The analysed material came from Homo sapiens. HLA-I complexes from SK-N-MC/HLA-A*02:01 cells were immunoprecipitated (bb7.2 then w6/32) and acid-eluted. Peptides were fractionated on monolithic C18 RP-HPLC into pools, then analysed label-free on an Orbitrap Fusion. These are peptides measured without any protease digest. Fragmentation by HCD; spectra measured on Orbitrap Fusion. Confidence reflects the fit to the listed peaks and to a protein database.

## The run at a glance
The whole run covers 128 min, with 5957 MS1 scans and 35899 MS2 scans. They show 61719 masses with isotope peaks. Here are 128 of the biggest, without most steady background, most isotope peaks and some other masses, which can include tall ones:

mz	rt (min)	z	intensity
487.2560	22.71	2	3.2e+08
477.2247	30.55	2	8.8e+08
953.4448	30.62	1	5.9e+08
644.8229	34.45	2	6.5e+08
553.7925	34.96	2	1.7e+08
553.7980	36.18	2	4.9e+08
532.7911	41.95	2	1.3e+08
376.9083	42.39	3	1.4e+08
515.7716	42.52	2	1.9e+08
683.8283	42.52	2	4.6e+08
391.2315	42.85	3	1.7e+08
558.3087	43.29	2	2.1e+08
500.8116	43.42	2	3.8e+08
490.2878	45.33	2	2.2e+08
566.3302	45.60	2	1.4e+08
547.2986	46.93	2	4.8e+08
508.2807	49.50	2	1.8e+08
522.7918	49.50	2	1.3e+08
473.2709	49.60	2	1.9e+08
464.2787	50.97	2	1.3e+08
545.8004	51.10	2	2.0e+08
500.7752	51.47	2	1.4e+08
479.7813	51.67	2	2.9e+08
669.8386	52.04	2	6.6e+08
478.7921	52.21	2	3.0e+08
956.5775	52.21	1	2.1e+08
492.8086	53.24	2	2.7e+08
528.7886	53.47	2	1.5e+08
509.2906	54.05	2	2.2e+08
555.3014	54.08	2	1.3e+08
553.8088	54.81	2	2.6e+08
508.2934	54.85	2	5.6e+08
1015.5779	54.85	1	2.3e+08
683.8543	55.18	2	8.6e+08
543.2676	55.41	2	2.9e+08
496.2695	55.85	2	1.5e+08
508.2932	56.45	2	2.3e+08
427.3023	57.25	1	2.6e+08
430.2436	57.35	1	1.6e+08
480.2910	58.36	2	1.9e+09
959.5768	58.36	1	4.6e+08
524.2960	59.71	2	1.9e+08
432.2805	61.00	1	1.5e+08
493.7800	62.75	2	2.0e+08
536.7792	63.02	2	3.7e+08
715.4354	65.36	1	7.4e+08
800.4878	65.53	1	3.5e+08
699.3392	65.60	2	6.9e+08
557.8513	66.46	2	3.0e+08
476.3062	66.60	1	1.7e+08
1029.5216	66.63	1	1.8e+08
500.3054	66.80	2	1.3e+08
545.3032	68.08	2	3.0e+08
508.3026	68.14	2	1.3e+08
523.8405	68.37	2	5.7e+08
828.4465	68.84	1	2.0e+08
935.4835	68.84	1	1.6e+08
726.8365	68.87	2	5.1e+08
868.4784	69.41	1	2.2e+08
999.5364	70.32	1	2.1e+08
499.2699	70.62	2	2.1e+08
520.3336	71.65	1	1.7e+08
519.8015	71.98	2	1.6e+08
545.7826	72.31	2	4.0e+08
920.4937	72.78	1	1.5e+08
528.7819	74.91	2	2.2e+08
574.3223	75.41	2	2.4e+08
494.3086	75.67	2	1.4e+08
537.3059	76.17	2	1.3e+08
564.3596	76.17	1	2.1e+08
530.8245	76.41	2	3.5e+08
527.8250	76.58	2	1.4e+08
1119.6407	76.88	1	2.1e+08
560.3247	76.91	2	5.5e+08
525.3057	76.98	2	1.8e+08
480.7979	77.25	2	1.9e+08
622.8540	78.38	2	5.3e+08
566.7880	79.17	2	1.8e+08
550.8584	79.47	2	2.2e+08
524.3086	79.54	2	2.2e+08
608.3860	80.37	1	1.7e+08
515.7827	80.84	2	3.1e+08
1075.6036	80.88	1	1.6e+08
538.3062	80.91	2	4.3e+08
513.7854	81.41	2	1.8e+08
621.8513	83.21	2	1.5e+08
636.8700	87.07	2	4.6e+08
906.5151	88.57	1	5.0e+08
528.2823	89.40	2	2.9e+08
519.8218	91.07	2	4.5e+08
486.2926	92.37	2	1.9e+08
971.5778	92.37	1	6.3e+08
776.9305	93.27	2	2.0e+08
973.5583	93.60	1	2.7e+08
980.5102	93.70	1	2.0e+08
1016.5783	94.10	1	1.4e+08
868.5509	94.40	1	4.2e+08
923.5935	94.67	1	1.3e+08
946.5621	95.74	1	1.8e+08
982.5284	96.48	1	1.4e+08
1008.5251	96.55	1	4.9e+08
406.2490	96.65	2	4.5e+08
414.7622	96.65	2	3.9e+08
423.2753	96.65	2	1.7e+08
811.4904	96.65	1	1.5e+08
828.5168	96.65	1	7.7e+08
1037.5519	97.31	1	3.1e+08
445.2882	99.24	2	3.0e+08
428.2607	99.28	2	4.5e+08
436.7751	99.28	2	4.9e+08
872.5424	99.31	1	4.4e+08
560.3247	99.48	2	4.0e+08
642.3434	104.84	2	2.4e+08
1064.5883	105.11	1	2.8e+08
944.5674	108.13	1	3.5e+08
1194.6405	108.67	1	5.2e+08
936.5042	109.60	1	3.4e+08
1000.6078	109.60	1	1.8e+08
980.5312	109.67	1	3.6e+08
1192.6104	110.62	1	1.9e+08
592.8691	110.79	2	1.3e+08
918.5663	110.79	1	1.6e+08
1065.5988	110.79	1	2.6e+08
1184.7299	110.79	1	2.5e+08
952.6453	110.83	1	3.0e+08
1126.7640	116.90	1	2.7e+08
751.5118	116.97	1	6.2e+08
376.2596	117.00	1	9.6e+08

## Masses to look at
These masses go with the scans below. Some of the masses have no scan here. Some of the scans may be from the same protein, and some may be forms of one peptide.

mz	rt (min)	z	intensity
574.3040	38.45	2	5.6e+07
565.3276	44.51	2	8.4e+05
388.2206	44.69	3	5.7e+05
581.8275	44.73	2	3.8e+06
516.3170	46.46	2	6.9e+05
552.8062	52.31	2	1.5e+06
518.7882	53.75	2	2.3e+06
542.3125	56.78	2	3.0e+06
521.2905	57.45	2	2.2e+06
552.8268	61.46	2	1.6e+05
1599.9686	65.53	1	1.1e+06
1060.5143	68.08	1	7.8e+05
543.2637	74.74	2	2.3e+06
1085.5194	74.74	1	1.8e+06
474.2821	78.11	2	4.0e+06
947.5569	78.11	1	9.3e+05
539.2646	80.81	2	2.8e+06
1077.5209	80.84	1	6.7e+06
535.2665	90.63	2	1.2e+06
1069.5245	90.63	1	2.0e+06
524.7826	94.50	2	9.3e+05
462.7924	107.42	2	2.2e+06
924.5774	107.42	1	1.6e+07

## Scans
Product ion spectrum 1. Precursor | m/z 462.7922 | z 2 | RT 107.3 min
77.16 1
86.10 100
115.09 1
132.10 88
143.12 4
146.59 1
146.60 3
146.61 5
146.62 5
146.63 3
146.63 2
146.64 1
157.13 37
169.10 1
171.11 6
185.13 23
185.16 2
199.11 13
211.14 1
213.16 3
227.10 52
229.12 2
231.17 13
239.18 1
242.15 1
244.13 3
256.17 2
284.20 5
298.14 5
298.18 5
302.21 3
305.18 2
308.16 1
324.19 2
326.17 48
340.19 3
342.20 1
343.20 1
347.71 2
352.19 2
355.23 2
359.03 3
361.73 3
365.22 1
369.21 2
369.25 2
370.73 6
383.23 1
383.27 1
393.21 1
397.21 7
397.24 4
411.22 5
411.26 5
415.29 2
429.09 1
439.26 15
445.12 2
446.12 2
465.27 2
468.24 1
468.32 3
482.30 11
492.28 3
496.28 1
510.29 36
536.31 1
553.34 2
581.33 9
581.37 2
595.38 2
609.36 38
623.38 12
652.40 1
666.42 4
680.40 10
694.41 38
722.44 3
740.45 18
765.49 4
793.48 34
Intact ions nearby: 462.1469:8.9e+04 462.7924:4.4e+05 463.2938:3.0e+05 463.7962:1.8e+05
Peak assignments:
132.10: y1 +I
231.17: y2 +V
302.21: y3 +A
415.29: y4 +L
740.45: y7 +PEV
185.13: b2 +AL
411.22: b4 +PE
510.29: b5 +V
623.38: b6 +L
694.41: b7 +A
793.48: b8 +V
213.16: y2-H2O
284.20: y3-H2O
722.44: y7-H2O
393.21: b4-H2O
492.28: b5-H2O
157.13: a2
383.23: a4
482.30: a5
595.38: a6
666.42: a7
765.49: a8
143.12: internal AV-CO
171.11: internal AV
199.11: internal PE-CO
211.14: internal LP
227.10: internal PE
229.12: internal EV
308.16: internal PEV-H2O
324.19: internal EVL-H2O
326.17: internal PEV
340.19: internal LPE
342.20: internal EVL
383.27: internal VLAV
439.26: internal LPEV
609.36: internal PEVLAV
86.10: immonium L/I
Candidate: ALPEVLAVI - very strong
Source protein: RNA cytidine acetyltransferase (NAT10, Q9H0A0)

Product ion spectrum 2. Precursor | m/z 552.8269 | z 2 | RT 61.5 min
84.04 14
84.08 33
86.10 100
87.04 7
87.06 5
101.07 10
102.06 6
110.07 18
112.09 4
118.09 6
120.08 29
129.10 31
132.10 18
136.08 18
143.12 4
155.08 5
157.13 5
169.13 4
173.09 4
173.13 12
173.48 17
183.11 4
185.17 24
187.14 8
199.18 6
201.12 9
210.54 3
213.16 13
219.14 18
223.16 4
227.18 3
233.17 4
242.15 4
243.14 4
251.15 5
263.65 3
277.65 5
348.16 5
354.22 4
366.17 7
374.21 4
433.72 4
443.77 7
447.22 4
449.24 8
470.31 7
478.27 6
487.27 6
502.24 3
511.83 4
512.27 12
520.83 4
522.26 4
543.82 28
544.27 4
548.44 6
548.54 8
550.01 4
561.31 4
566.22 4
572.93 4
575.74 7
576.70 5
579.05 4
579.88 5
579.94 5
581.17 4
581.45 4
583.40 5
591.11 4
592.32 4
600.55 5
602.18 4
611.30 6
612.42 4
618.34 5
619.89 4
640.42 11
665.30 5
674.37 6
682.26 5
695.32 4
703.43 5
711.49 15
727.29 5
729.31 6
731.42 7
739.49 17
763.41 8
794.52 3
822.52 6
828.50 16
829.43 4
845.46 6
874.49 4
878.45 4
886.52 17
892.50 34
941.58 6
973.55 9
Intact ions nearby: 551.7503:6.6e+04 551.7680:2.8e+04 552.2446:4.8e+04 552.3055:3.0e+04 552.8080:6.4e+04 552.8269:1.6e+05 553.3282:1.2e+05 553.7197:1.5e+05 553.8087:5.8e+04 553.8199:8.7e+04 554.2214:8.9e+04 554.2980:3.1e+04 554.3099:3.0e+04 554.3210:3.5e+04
Peak assignments:
132.10: y1 +L
219.14: y2 +S
366.17: y3 +M[Oxidation]
522.26: y5 +GV
892.50: y8 +TRI
213.16: b2 +VL
470.31: b4 +TR
583.40: b5 +I
640.42: b6 +G
739.49: b7 +V
886.52: b8 +M[Oxidation]
443.77: b8++
973.55: b9 +S
201.12: y2-H2O
348.16: y3-H2O
828.50: y8-CH4SO
874.49: y8-H2O
941.58: y9-CH4SO
822.52: b8-CH4SO
478.27: b9-H2O++
185.17: a2
612.42: a6
711.49: a7
520.83: parent-CH4SO++
543.82: parent-H2O++
86.10: immonium L/I
112.09: immonium R-NH3
Candidate: VLTRIGVM[Oxidation]SL - very strong
Source protein: Chromodomain-helicase-DNA-binding protein 3 (CHD3, Q12873) (or a close relative)

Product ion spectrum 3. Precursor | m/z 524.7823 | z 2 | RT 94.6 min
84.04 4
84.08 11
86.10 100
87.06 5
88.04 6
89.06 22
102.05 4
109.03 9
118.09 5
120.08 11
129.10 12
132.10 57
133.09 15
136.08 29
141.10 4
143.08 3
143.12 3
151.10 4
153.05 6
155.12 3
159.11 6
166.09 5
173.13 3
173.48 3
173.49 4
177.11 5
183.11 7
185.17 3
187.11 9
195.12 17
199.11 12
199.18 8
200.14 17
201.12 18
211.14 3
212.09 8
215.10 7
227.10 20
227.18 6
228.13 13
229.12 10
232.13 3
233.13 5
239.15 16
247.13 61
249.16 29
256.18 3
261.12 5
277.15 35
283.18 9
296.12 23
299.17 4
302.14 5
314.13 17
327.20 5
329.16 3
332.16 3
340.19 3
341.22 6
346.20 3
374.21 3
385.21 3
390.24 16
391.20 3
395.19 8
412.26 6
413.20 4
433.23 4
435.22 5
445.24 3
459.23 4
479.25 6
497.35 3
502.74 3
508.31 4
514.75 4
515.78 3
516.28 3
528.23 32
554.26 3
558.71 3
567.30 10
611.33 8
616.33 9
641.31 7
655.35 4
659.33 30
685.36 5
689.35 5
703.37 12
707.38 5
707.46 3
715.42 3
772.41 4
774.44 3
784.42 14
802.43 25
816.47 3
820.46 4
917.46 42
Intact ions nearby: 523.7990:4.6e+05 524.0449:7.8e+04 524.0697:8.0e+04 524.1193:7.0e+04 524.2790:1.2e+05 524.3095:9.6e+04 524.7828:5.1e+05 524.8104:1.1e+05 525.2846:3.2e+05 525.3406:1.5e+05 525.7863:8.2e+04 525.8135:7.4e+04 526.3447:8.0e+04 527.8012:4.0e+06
Peak assignments:
132.10: y1 +L
247.13: y2 +D
346.20: y3 +V
433.23: y4 +S
659.33: y6 +PE
772.41: y7 +L
277.15: b2 +YL
390.24: b3 +L
616.33: b5 +PE
703.37: b6 +S
802.43: b7 +V
917.46: b8 +D
229.12: y2-H2O
641.31: y6-H2O
685.36: b6-H2O
784.42: b7-H2O
249.16: a2
774.44: a7
515.78: parent-H2O++
159.11: internal SV-CO
187.11: internal SV
199.11: internal PE-CO
199.18: internal LL-CO
211.14: internal LP
215.10: internal VD
227.10: internal PE
227.18: internal LL
296.12: internal PES-H2O
302.14: internal SVD
314.13: internal PES
340.19: internal LPE
413.20: internal PESV
528.23: internal PESVD
84.04: immonium E-H2O
86.10: immonium L/I
88.04: immonium D
102.05: immonium E
136.08: immonium Y
516.28: parent-H2O++ iso1
Candidate: YLLPESVDL - very strong
Source protein: Serine/threonine/tyrosine-interacting-like protein 1 (STYXL1, Q9Y6J8)

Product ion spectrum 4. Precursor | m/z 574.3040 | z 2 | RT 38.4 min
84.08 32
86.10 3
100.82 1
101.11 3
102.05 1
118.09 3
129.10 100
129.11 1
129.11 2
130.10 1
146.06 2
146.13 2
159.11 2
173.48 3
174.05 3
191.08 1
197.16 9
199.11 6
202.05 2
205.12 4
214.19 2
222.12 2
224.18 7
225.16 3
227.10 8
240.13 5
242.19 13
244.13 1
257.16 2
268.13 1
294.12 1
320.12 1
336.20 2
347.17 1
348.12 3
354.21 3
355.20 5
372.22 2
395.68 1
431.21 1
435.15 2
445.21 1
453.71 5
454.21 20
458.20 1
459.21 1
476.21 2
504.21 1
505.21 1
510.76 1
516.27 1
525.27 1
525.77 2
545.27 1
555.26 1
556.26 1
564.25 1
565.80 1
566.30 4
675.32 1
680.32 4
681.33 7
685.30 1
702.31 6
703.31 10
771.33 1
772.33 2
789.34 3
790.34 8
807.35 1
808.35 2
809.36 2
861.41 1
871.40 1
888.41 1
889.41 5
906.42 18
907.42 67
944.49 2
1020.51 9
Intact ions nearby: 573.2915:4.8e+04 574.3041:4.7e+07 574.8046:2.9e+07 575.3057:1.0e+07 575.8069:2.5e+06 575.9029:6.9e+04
Peak assignments: no assignments
Candidate: no peptide assigned

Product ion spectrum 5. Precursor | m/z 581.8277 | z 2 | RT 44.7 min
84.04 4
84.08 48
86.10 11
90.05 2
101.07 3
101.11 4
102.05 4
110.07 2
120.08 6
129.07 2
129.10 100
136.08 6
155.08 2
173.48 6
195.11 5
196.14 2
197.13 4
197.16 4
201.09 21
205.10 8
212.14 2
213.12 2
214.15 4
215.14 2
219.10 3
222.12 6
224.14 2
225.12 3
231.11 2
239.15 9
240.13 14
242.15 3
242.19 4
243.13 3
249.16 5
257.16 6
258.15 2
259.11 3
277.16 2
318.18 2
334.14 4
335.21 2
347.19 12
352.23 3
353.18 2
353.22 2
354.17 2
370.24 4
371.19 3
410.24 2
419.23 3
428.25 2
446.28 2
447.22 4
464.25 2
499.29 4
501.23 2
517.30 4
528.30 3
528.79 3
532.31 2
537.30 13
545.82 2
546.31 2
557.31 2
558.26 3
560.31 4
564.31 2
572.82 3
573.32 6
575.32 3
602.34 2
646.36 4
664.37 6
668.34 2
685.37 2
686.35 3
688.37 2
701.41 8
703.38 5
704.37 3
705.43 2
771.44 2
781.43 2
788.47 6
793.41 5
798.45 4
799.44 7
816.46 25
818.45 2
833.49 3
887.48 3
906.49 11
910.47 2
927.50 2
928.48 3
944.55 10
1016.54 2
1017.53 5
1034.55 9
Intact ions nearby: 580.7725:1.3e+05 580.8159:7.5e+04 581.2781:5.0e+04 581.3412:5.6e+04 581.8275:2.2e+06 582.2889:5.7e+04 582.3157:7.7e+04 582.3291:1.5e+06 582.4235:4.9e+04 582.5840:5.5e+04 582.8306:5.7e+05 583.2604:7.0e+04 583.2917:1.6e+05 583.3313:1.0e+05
Peak assignments:
90.05: y1 +A
219.10: y2 +E
347.19: y3 +K
517.30: y5 +GL
664.37: y6 +F
793.41: y7 +E
906.49: y8 +L
1034.55: y9 +Q
257.16: b2 +KQ
370.24: b3 +L
499.29: b4 +E
646.36: b5 +F
703.38: b6 +G
816.46: b7 +L
944.55: b8 +K
537.30: b9++ +E
201.09: y2-H2O
1016.54: y9-H2O
1017.53: y9-NH3
239.15: b2-H2O
240.13: b2-NH3
352.23: b3-H2O
353.22: b3-NH3
685.37: b6-H2O
686.35: b6-NH3
798.45: b7-H2O
799.44: b7-NH3
528.30: b9-H2O++
528.79: b9-NH3++
101.11: a1
788.47: a7
572.82: parent-H2O++
573.32: parent-NH3++
205.10: internal FG
214.15: internal QL-CO
215.14: internal LE-CO
225.12: internal LE-H2O
242.15: internal QL
242.19: internal LK
243.13: internal LE
258.15: internal KE
318.18: internal FGL
334.14: internal EFG
353.18: internal QLE-H2O
371.19: internal QLE
428.25: internal GLKE
446.28: internal FGLK
447.22: internal LEFG
84.04: immonium E-H2O
84.08: immonium K-NH3
86.10: immonium L/I
101.07: immonium Q
102.05: immonium E
120.08: immonium F
Candidate: KQLEFGLKEA - very strong
Source protein: Zinc finger protein 8 (ZNF8, P17098)

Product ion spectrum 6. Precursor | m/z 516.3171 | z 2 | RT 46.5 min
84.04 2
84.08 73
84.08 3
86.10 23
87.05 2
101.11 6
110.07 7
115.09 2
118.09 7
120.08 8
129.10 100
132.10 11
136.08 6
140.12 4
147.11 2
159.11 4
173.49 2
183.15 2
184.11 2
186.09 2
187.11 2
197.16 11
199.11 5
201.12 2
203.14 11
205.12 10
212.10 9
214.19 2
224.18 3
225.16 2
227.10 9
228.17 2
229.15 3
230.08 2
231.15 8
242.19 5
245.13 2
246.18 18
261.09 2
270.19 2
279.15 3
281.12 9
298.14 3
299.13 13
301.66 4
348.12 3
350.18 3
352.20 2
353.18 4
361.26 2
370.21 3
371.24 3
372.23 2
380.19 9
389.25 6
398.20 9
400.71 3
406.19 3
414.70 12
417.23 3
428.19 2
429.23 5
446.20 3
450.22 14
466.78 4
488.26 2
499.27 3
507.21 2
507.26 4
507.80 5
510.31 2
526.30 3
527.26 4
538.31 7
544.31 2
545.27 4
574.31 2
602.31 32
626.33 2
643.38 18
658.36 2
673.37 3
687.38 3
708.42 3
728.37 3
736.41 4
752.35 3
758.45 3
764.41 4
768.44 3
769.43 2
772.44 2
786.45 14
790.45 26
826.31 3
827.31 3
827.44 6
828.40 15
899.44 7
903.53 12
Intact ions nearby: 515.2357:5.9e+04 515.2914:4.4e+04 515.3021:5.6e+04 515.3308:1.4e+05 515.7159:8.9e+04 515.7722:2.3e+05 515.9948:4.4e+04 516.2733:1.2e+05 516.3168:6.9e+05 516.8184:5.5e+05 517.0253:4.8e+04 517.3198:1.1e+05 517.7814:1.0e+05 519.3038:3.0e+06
Peak assignments:
118.09: y1 +V
246.18: y2 +K
643.38: y6
790.45: y7 +F
903.53: y8 +I
242.19: b2 +KI
389.25: b3 +F
687.38: b6 +PNS
786.45: b7 +V
228.17: y2-H2O
229.15: y2-NH3
772.44: y7-H2O
224.18: b2-H2O
225.16: b2-NH3
371.24: b3-H2O
372.23: b3-NH3
768.44: b7-H2O
769.43: b7-NH3
101.11: a1
214.19: a2
361.26: a3
758.45: a7
507.80: parent-NH3++
281.12: internal PNS-H2O
299.13: internal PNS
398.20: internal PNSV
446.20: internal FPNS
526.30: internal PNSVK
84.08: immonium K-NH3
86.10: immonium L/I
87.05: immonium N
120.08: immonium F
Candidate: KIFPNSVKV - very strong
Source protein: Protein FAM222B (FAM222B, Q8WU58)

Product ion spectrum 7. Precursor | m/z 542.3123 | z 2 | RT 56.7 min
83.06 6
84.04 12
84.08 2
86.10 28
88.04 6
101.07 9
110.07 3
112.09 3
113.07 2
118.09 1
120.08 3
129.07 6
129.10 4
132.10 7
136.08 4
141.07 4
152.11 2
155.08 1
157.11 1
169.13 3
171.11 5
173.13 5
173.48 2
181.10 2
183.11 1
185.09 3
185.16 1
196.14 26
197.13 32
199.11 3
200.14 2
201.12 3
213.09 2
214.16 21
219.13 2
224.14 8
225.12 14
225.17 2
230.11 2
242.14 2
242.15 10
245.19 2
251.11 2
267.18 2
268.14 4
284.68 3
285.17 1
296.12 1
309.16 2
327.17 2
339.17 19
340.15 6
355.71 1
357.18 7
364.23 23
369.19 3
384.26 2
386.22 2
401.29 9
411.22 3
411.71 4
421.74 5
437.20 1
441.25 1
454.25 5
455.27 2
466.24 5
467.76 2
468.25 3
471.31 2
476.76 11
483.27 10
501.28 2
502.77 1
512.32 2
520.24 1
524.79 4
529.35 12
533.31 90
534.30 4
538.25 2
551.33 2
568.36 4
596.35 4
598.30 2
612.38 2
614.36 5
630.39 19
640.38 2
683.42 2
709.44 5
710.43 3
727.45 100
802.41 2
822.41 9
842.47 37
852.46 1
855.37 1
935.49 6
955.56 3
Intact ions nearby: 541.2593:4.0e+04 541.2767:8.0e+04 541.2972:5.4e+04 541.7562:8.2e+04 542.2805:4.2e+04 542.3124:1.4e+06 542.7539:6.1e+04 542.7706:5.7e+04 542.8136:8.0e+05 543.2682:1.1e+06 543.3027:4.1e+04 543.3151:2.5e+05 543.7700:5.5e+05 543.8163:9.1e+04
Peak assignments:
132.10: y1 +L
245.19: y2 +I
401.29: y3 +R
529.35: y4 +Q
630.39: y5 +T
727.45: y6 +P
364.23: y6++
842.47: y7 +D
421.74: y7++
955.56: y8 +L
242.15: b2 +QL
357.18: b3 +D
476.76: b8++
384.26: y3-NH3
512.32: y4-NH3
612.38: y5-H2O
709.44: y6-H2O
355.71: y6-NH3++
224.14: b2-H2O
225.12: b2-NH3
339.17: b3-H2O
340.15: b3-NH3
437.20: b4-NH3
538.25: b5-NH3
822.41: b7-NH3
411.22: b7-H2O++
411.71: b7-NH3++
935.49: b8-NH3
467.76: b8-H2O++
468.25: b8-NH3++
101.07: a1
214.16: a2
533.31: parent-H2O++
171.11: internal PT-CO
181.10: internal PT-H2O
185.09: internal DP-CO
199.11: internal PT
213.09: internal DP
230.11: internal TQ
285.17: internal QR
309.16: internal PTQ-H2O
327.17: internal PTQ
386.22: internal TQR
483.27: internal PTQR
596.35: internal PTQRI
84.04: immonium Q-NH3
86.10: immonium L/I
88.04: immonium D
112.09: immonium R-NH3
Candidate: QLDPTQRIL - very strong
Source protein: Zinc finger protein 8 (ZNF8, P17098)

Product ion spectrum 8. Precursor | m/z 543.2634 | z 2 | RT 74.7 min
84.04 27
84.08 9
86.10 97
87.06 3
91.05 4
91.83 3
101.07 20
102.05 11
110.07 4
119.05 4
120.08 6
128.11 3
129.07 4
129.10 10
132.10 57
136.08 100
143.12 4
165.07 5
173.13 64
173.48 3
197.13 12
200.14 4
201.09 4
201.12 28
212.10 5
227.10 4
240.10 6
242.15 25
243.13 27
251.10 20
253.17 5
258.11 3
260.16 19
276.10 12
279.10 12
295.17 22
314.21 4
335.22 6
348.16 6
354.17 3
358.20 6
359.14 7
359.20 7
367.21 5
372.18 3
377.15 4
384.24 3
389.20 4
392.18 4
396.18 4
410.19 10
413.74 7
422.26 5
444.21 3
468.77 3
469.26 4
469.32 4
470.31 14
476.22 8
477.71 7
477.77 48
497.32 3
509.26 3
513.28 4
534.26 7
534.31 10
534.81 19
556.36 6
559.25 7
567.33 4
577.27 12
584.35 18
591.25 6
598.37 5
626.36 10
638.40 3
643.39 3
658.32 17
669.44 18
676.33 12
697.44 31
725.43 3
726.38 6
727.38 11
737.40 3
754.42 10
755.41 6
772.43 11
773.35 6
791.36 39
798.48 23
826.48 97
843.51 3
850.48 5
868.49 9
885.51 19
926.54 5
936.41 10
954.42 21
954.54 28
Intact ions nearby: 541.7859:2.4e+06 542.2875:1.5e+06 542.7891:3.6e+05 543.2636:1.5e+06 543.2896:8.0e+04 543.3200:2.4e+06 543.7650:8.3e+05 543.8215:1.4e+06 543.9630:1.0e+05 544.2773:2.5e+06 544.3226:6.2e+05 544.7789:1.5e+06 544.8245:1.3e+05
Peak assignments:
132.10: y1 +L
295.17: y2 +Y
410.19: y3 +D
509.26: y4 +V
201.12: b2 +SL
348.16: b3 +M[Oxidation]
476.22: b4 +Q
577.27: b5 +T
676.33: b6 +V
791.36: b7 +D
954.42: b8 +Y
392.18: y3-H2O
559.25: b5-H2O
658.32: b6-H2O
773.35: b7-H2O
936.41: b8-H2O
173.13: a2
534.26: parent-H2O++
359.14: internal M[Oxidation]QT-H2O
377.15: internal M[Oxidation]QT
444.21: internal QTVD
84.04: immonium Q-NH3
86.10: immonium L/I
101.07: immonium Q
136.08: immonium Y
Candidate: SLM[Oxidation]QTVDYL - very strong
Source protein: Protein FAM222B (FAM222B, Q8WU58)
Probable co-eluting peptide: SLIRNLEQL (2+, m/z 543.32): y2 260.16, b3 314.21, y3 389.20, b4 470.31, b5 584.35, b6 697.44, y6 772.43, b7 826.48, y7 885.51, b8 954.54

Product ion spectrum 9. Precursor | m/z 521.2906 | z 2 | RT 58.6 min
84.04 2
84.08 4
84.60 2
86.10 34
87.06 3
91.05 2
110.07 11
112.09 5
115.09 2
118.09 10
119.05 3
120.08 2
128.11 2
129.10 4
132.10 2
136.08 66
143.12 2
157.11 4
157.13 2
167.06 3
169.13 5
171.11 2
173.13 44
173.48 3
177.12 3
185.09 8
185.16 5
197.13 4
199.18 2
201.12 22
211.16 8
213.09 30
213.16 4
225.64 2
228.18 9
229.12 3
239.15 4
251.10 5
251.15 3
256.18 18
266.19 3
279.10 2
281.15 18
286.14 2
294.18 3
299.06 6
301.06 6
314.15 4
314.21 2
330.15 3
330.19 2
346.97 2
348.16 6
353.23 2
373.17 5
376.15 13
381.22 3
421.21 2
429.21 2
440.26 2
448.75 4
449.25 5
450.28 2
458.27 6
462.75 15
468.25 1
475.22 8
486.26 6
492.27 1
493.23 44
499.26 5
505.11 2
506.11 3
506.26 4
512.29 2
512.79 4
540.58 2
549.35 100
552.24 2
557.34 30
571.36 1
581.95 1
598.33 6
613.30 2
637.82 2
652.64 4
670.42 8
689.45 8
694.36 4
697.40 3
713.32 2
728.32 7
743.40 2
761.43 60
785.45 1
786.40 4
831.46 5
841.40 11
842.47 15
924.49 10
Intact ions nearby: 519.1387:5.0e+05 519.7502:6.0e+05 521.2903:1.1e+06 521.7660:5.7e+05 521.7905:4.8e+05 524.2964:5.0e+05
Peak assignments:
118.09: y1 +V
281.15: y2 +Y
493.23: y4 +PD
786.40: y7 +PPV
256.18: b2 +RV
353.23: b3 +P
450.28: b4 +P
225.64: b4++
549.35: b5 +V
761.43: b7 +PD
381.22: b7++
924.49: b8 +Y
462.75: b8++
475.22: y4-H2O
239.15: b2-NH3
228.18: a2
512.29: parent-H2O++
169.13: internal VP-CO
185.09: internal PD-CO
197.13: internal VP
213.09: internal PD
251.10: internal DY-CO
279.10: internal DY
294.18: internal VPP
376.15: internal PDY
506.26: internal PPVPD
112.09: immonium R-NH3
136.08: immonium Y
Candidate: RVPPVPDYV - very strong
Source protein: U5 small nuclear ribonucleoprotein TSSC4 (TSSC4, Q9Y5U2)
Probable co-eluting peptide: SLGDIPVSRV (2+, m/z 521.80): b2 201.12, b4 373.17, b5 486.26, y5 557.34, y6 670.42, y7 785.45, y8 842.47

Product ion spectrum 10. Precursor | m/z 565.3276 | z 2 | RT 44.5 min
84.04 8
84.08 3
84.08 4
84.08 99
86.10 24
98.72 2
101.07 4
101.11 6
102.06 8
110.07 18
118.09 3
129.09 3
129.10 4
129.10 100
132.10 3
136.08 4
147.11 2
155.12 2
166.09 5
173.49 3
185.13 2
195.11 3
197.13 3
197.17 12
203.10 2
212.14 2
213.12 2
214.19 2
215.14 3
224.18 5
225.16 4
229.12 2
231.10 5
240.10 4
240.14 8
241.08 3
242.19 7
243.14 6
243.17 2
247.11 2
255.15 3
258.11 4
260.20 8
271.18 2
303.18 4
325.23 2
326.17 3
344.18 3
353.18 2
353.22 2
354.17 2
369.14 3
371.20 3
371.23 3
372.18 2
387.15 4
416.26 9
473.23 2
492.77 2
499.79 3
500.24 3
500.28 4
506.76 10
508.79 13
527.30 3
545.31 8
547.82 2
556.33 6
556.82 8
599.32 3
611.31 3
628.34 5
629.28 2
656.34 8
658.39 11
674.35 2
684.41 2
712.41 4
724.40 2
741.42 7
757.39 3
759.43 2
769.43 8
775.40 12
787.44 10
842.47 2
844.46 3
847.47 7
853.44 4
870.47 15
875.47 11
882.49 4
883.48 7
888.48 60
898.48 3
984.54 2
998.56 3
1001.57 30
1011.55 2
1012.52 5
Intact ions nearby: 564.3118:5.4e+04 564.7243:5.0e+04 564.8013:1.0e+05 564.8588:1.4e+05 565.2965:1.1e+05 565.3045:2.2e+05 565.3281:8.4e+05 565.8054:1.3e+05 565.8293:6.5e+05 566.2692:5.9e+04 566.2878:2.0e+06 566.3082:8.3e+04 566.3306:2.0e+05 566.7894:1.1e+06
Peak assignments:
132.10: y1 +I
260.20: y2 +K
759.43: y6
888.48: y7 +E
1001.57: y8 +L
242.19: b2 +KL
371.23: b3 +E
500.28: b4 +E
628.34: b5 +Q
741.42: b6 +L
870.47: b7 +E
998.56: b8 +K
499.79: b8++
243.17: y2-NH3
984.54: y8-NH3
492.77: y8-NH3++
224.18: b2-H2O
225.16: b2-NH3
353.22: b3-H2O
611.31: b5-NH3
724.40: b6-NH3
853.44: b7-NH3
101.11: a1
214.19: a2
556.33: parent-H2O++
556.82: parent-NH3++
353.18: internal EQL-H2O
354.17: internal LEE-H2O
369.14: internal EEQ-H2O
371.20: internal EQL
372.18: internal LEE
387.15: internal EEQ
500.24: internal LEEQ
84.04: immonium E-H2O
84.08: immonium K-NH3
86.10: immonium L/I
101.07: immonium Q
102.06: immonium E
Candidate: KLEEQLEKI - very strong
Source protein: Citron Rho-interacting kinase (CIT, O14578)
Probable co-eluting peptide: KLTELEQRI (2+, m/z 565.33): y3 416.26, y4 545.31, y5 658.39, y6 787.44, b7 842.47

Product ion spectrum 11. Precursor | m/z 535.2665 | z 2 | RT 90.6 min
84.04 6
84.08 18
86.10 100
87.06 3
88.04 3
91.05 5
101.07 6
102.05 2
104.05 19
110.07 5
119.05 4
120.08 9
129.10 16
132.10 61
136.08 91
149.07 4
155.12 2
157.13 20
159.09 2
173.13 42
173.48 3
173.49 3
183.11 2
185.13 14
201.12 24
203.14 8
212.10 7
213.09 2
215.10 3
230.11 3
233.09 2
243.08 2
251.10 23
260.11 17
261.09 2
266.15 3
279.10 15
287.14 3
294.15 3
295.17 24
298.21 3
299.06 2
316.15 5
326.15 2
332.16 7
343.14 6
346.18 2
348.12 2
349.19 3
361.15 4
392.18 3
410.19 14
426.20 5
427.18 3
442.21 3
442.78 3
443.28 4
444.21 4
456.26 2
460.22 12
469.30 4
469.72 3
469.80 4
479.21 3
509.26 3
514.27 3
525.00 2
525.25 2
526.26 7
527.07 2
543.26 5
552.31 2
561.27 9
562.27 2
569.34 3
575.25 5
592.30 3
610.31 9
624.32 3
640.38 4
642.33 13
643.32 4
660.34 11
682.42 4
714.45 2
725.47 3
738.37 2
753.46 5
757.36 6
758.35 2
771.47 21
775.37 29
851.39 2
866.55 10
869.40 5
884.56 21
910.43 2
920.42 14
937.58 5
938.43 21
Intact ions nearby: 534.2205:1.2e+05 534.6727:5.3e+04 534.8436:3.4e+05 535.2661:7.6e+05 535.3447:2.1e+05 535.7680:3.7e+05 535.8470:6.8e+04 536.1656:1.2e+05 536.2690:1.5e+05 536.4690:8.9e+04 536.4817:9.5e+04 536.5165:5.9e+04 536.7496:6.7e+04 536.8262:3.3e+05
Compared with scan 8, the neutral mass is about 15.99 Da lighter. The peaks in common include scan 8's b2, y1, y2, y3 and y4. Shifted by that mass: scan 8's b3 to 332.16, b4 to 460.22, b5 to 561.27, b6 to 660.34, b7 to 775.37.
Peak assignments:
132.10: y1 +L
295.17: y2 +Y
410.19: y3 +D
509.26: y4 +V
610.31: y5 +T
738.37: y6 +Q
869.40: y7 +M
201.12: b2 +SL
332.16: b3 +M
460.22: b4 +Q
561.27: b5 +T
660.34: b6 +V
775.37: b7 +D
938.43: b8 +Y
392.18: y3-H2O
592.30: y5-H2O
183.11: b2-H2O
442.21: b4-H2O
543.26: b5-H2O
642.33: b6-H2O
757.36: b7-H2O
758.35: b7-NH3
920.42: b8-H2O
173.13: a2
910.43: a8
526.26: parent-H2O++
212.10: internal QT-H2O
215.10: internal VD
230.11: internal QT
251.10: internal DY-CO
260.11: internal MQ
279.10: internal DY
316.15: internal TVD
343.14: internal MQT-H2O
361.15: internal MQT
444.21: internal QTVD
479.21: internal TVDY
84.04: immonium Q-NH3
86.10: immonium L/I
88.04: immonium D
101.07: immonium Q
104.05: immonium M
136.08: immonium Y
Candidate: SLMQTVDYL - very strong
Source protein: Protein FAM222B (FAM222B, Q8WU58)

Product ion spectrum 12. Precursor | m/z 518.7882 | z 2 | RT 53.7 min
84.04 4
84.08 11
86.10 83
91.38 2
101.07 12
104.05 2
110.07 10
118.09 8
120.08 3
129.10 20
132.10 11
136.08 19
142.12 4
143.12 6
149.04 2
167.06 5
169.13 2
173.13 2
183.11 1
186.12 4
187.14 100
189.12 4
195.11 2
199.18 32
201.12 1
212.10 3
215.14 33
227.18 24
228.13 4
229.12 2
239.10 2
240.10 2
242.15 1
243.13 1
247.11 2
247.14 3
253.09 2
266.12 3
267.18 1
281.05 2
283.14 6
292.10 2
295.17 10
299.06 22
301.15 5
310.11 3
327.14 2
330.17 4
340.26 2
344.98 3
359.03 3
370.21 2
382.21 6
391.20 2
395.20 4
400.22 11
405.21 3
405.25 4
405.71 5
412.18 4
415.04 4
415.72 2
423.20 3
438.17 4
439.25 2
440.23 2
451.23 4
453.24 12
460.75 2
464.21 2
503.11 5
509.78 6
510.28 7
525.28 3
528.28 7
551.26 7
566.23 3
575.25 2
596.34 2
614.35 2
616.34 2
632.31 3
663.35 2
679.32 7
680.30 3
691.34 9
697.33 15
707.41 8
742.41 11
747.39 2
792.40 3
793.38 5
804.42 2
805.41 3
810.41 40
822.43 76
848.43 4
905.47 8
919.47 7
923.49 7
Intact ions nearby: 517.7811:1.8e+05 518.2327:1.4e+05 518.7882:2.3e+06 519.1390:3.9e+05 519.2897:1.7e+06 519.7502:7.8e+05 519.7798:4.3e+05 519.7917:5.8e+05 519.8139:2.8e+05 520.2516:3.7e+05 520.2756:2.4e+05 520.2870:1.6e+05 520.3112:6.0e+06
Peak assignments:
132.10: y1 +L
295.17: y2 +Y
707.41: y6
822.43: y7 +D
215.14: b2 +TL
330.17: b3 +D
614.35: b6 +GKV
742.41: b7 +Q
905.47: b8 +Y
453.24: b8++
405.21: y3-H2O
804.42: y7-H2O
805.41: y7-NH3
596.34: b6-H2O
187.14: a2
509.78: parent-H2O++
510.28: parent-NH3++
186.12: internal GK
201.12: internal LD-CO
228.13: internal VQ
229.12: internal LD
301.15: internal DGK
391.20: internal VQY
400.22: internal DGKV
84.04: immonium Q-NH3
84.08: immonium K-NH3
86.10: immonium L/I
101.07: immonium Q
136.08: immonium Y
Candidate: TLDGKVQYL - very strong
Source protein: Metal-response element-binding transcription factor 2 (MTF2, Q9Y483)
Probable co-eluting peptide: ILIGDHQQL (2+, m/z 518.79): b2 227.18, b3 340.26, y4 525.28, y6 697.33, y7 810.41, y8 923.49

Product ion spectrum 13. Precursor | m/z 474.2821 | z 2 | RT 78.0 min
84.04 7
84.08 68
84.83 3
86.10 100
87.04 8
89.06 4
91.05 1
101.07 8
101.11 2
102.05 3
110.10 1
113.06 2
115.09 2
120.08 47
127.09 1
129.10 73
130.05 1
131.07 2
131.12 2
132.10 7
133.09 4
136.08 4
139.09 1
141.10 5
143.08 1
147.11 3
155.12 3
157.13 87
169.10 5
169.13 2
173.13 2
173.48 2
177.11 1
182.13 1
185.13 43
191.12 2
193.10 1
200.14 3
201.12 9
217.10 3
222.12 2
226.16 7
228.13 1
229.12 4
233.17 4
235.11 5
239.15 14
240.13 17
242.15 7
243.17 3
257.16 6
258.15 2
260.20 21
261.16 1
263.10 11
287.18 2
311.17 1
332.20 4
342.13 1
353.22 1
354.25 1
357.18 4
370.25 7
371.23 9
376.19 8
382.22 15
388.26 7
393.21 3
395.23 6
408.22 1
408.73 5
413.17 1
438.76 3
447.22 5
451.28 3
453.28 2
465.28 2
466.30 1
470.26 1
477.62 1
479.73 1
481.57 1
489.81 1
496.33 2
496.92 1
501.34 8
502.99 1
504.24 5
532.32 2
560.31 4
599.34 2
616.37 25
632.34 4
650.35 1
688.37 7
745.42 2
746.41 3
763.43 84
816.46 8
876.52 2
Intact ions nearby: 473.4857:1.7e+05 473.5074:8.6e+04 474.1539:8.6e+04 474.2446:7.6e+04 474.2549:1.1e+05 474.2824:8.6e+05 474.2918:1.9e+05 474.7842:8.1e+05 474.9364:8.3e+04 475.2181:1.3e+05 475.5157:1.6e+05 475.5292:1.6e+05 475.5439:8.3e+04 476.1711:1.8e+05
Peak assignments:
132.10: y1 +I
260.20: y2 +K
388.26: y3 +Q
501.34: y4 +I
616.37: y5 +D
763.43: y6 +F
382.22: y6++
876.52: y7 +L
438.76: y7++
185.13: b2 +AL
332.20: b3 +F
447.22: b4 +D
560.31: b5 +I
688.37: b6 +Q
816.46: b7 +K
408.73: b7++
243.17: y2-NH3
370.25: y3-H2O
371.23: y3-NH3
599.34: y5-NH3
745.42: y6-H2O
746.41: y6-NH3
157.13: a2
532.32: a5
465.28: parent-H2O++
201.12: internal DI-CO
229.12: internal DI
233.17: internal LF-CO
235.11: internal FD-CO
242.15: internal IQ
257.16: internal QK
261.16: internal LF
263.10: internal FD
357.18: internal DIQ
376.19: internal LFD
504.24: internal FDIQ
84.04: immonium Q-NH3
84.08: immonium K-NH3
86.10: immonium L/I
101.07: immonium Q
101.11: immonium K
120.08: immonium F
Candidate: ALFDIQKI - very strong
Source protein: Zinc finger protein 8 (ZNF8, P17098)

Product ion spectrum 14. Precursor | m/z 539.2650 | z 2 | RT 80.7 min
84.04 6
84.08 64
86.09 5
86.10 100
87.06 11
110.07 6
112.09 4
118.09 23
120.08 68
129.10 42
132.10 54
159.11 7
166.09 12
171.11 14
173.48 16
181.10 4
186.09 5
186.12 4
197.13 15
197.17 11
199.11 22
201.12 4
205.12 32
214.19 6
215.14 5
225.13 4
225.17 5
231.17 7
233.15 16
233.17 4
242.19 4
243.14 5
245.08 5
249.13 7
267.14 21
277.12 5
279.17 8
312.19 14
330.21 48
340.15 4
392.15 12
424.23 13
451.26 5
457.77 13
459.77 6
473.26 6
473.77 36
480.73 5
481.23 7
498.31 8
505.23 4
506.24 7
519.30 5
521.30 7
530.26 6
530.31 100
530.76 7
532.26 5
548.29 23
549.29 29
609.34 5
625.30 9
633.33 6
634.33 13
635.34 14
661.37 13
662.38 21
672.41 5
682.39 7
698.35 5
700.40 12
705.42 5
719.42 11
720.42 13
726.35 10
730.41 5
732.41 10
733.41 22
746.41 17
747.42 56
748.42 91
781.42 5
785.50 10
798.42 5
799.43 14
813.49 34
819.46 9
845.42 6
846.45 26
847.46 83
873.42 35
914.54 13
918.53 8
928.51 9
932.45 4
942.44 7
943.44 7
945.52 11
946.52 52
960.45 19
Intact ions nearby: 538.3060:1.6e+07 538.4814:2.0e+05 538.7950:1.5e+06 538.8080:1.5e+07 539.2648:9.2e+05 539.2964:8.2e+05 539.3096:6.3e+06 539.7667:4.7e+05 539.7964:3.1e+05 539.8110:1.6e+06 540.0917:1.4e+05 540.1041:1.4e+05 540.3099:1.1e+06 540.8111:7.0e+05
Peak assignments:
118.09: y1 +V
205.12: y2 +S
609.34: y5 +RTF
225.13: b2 +[Gln->pyro-Glu]-QL
340.15: b3 +D
625.30: b5 +ER
726.35: b6 +T
873.42: b7 +F
960.45: b8 +S
480.73: b8++
942.44: b8-H2O
84.04: a1
197.13: a2
698.35: a6
845.42: a7
932.45: a8
530.26: parent-H2O++
86.10: immonium L/I
112.09: immonium R-NH3
120.08: immonium F
530.76: parent-H2O++ iso1
943.44: b8-H2O iso1
Candidate: [Gln->pyro-Glu]-QLDERTFSV - very strong
Source protein: Gliomedin (GLDN, Q6ZMI3)
Probable co-eluting peptide: RLYDIANVL (2+, m/z 538.81): y1 132.10, y2 231.17, b4 548.29, b5 661.37, b6 732.41, b7 846.45, b8 945.52

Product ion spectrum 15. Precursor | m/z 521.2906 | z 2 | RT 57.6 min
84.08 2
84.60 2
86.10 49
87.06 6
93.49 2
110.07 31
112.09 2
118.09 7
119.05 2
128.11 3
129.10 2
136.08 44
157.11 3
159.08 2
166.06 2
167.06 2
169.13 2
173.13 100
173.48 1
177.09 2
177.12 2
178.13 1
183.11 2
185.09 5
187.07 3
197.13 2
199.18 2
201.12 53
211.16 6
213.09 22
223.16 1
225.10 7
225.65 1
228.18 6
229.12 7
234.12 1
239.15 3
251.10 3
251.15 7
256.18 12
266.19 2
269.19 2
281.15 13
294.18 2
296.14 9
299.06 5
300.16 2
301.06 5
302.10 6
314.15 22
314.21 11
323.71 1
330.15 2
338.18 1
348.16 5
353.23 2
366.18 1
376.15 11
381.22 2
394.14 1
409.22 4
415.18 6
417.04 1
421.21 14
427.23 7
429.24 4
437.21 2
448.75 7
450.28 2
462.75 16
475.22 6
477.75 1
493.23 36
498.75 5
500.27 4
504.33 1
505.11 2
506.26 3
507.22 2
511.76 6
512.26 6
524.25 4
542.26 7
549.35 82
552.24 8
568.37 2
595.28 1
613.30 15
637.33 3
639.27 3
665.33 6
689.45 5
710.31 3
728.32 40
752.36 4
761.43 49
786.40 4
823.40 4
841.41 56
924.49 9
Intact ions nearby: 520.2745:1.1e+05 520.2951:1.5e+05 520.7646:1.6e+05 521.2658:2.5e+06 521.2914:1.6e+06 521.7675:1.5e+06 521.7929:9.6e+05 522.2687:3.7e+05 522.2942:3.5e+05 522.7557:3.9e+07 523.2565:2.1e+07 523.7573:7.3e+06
Same precursor as scan 9. The peaks in common include scan 9's b7, b7++, b8, b8++, y1, y2, y4 and y7.
Peak assignments:
118.09: y1 +V
281.15: y2 +Y
493.23: y4 +PD
786.40: y7 +PPV
256.18: b2 +RV
353.23: b3 +P
450.28: b4 +P
225.65: b4++
549.35: b5 +V
323.71: b6++ +P
761.43: b7 +D
381.22: b7++
924.49: b8 +Y
462.75: b8++
475.22: y4-H2O
239.15: b2-NH3
228.18: a2
294.18: internal VPP
376.15: internal PDY
506.26: internal PPVPD
112.09: immonium R-NH3
136.08: immonium Y
Candidate: RVPPVPDYV - very strong
Source protein: U5 small nuclear ribonucleoprotein TSSC4 (TSSC4, Q9Y5U2)
Probable co-eluting peptide: SLLDADIHSA (2+, m/z 521.26): y2 177.09, b2 201.12, y3 314.15, b3 314.21, y4 427.23, b4 429.24, b5 500.27, y5 542.26, y6 613.30, y7 728.32, y8 841.41

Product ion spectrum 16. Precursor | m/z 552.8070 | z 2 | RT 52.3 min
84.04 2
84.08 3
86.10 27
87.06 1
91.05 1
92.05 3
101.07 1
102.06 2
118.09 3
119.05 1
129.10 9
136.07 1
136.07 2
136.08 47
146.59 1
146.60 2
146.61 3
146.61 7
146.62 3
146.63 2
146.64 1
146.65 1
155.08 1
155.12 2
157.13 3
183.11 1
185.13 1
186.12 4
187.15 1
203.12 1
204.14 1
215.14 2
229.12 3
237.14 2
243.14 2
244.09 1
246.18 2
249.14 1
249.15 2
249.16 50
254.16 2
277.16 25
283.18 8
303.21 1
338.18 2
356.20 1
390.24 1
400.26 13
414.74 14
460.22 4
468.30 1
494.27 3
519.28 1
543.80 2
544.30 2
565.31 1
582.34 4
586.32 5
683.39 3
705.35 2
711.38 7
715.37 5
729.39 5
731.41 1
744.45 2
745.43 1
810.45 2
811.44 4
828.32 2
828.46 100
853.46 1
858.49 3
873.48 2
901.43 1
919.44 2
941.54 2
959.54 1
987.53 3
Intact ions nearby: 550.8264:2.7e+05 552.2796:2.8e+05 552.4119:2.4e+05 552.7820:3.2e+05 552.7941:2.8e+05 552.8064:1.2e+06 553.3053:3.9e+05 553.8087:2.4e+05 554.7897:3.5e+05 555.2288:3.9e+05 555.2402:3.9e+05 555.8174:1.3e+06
Peak assignments:
118.09: y1 +V
731.41: y6
828.46: y7 +P
414.74: y7++
941.54: y8 +I
277.16: b2 +YI
744.45: b6
858.49: b7 +N
987.53: b8 +E
494.27: b8++
229.12: y2-H2O
810.45: y7-H2O
811.44: y7-NH3
356.20: b3-H2O
249.16: a2
959.54: a8
543.80: parent-H2O++
544.30: parent-NH3++
187.15: internal TL-CO
215.14: internal TL
244.09: internal NE
254.16: internal PR
468.30: internal IPRT
582.34: internal PRTLN
711.38: internal PRTLNE
84.04: immonium E-H2O
86.10: immonium L/I
87.06: immonium N
102.06: immonium E
136.08: immonium Y
Candidate: YIPRTLNEV - very strong
Source protein: Serine/threonine-protein kinase RIO1 (RIOK1, Q9BRS2)
Probable co-eluting peptide: YILEGEPGKV (2+, m/z 552.80): y2 246.18, y3 303.21, b3 390.24, y4 400.26, b4 519.28, y6 586.32, b6 705.35, y7 715.37

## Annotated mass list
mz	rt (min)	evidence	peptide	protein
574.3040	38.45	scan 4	unassigned	-
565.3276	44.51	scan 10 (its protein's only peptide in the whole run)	KLEEQLEKI	CIT (rests on one peptide)
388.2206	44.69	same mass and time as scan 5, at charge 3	KQLEFGLKEA	ZNF8
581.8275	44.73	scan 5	KQLEFGLKEA	ZNF8
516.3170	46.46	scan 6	KIFPNSVKV	FAM222B
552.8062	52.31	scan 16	YIPRTLNEV	RIOK1
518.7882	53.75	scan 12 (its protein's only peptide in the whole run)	TLDGKVQYL	MTF2 (rests on one peptide)
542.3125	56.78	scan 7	QLDPTQRIL	ZNF8
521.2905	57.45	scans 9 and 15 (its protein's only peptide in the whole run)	RVPPVPDYV	TSSC4 (rests on one peptide)
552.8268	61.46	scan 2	VLTRIGVM[Oxidation]SL	CHD3 (or a close relative)
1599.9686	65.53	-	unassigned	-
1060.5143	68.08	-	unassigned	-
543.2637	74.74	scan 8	SLM[Oxidation]QTVDYL	FAM222B
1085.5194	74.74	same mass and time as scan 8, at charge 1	SLM[Oxidation]QTVDYL	FAM222B
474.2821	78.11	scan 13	ALFDIQKI	ZNF8
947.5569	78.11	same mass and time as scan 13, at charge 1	ALFDIQKI	ZNF8
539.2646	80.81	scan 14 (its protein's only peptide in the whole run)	[Gln->pyro-Glu]-QLDERTFSV	GLDN (rests on one peptide)
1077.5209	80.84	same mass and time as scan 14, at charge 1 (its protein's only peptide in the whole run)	[Gln->pyro-Glu]-QLDERTFSV	GLDN (rests on one peptide)
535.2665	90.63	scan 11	SLMQTVDYL	FAM222B
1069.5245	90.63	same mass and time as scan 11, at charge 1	SLMQTVDYL	FAM222B
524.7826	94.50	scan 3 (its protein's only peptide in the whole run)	YLLPESVDL	STYXL1 (rests on one peptide)
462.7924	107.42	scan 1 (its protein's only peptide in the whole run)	ALPEVLAVI	NAT10 (rests on one peptide)
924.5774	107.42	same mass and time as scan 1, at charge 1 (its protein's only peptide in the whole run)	ALPEVLAVI	NAT10 (rests on one peptide)

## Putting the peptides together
- Scans 5, 7 and 13: 3 peptides of Zinc finger protein 8 (ZNF8, P17098). These scans cover residues 41-49, 157-166 and 539-546 of its 575 residues.
- Scans 6, 8 and 11: 2 peptides of Protein FAM222B (FAM222B, Q8WU58). These scans cover residues 60-68 and 509-517 of its 562 residues.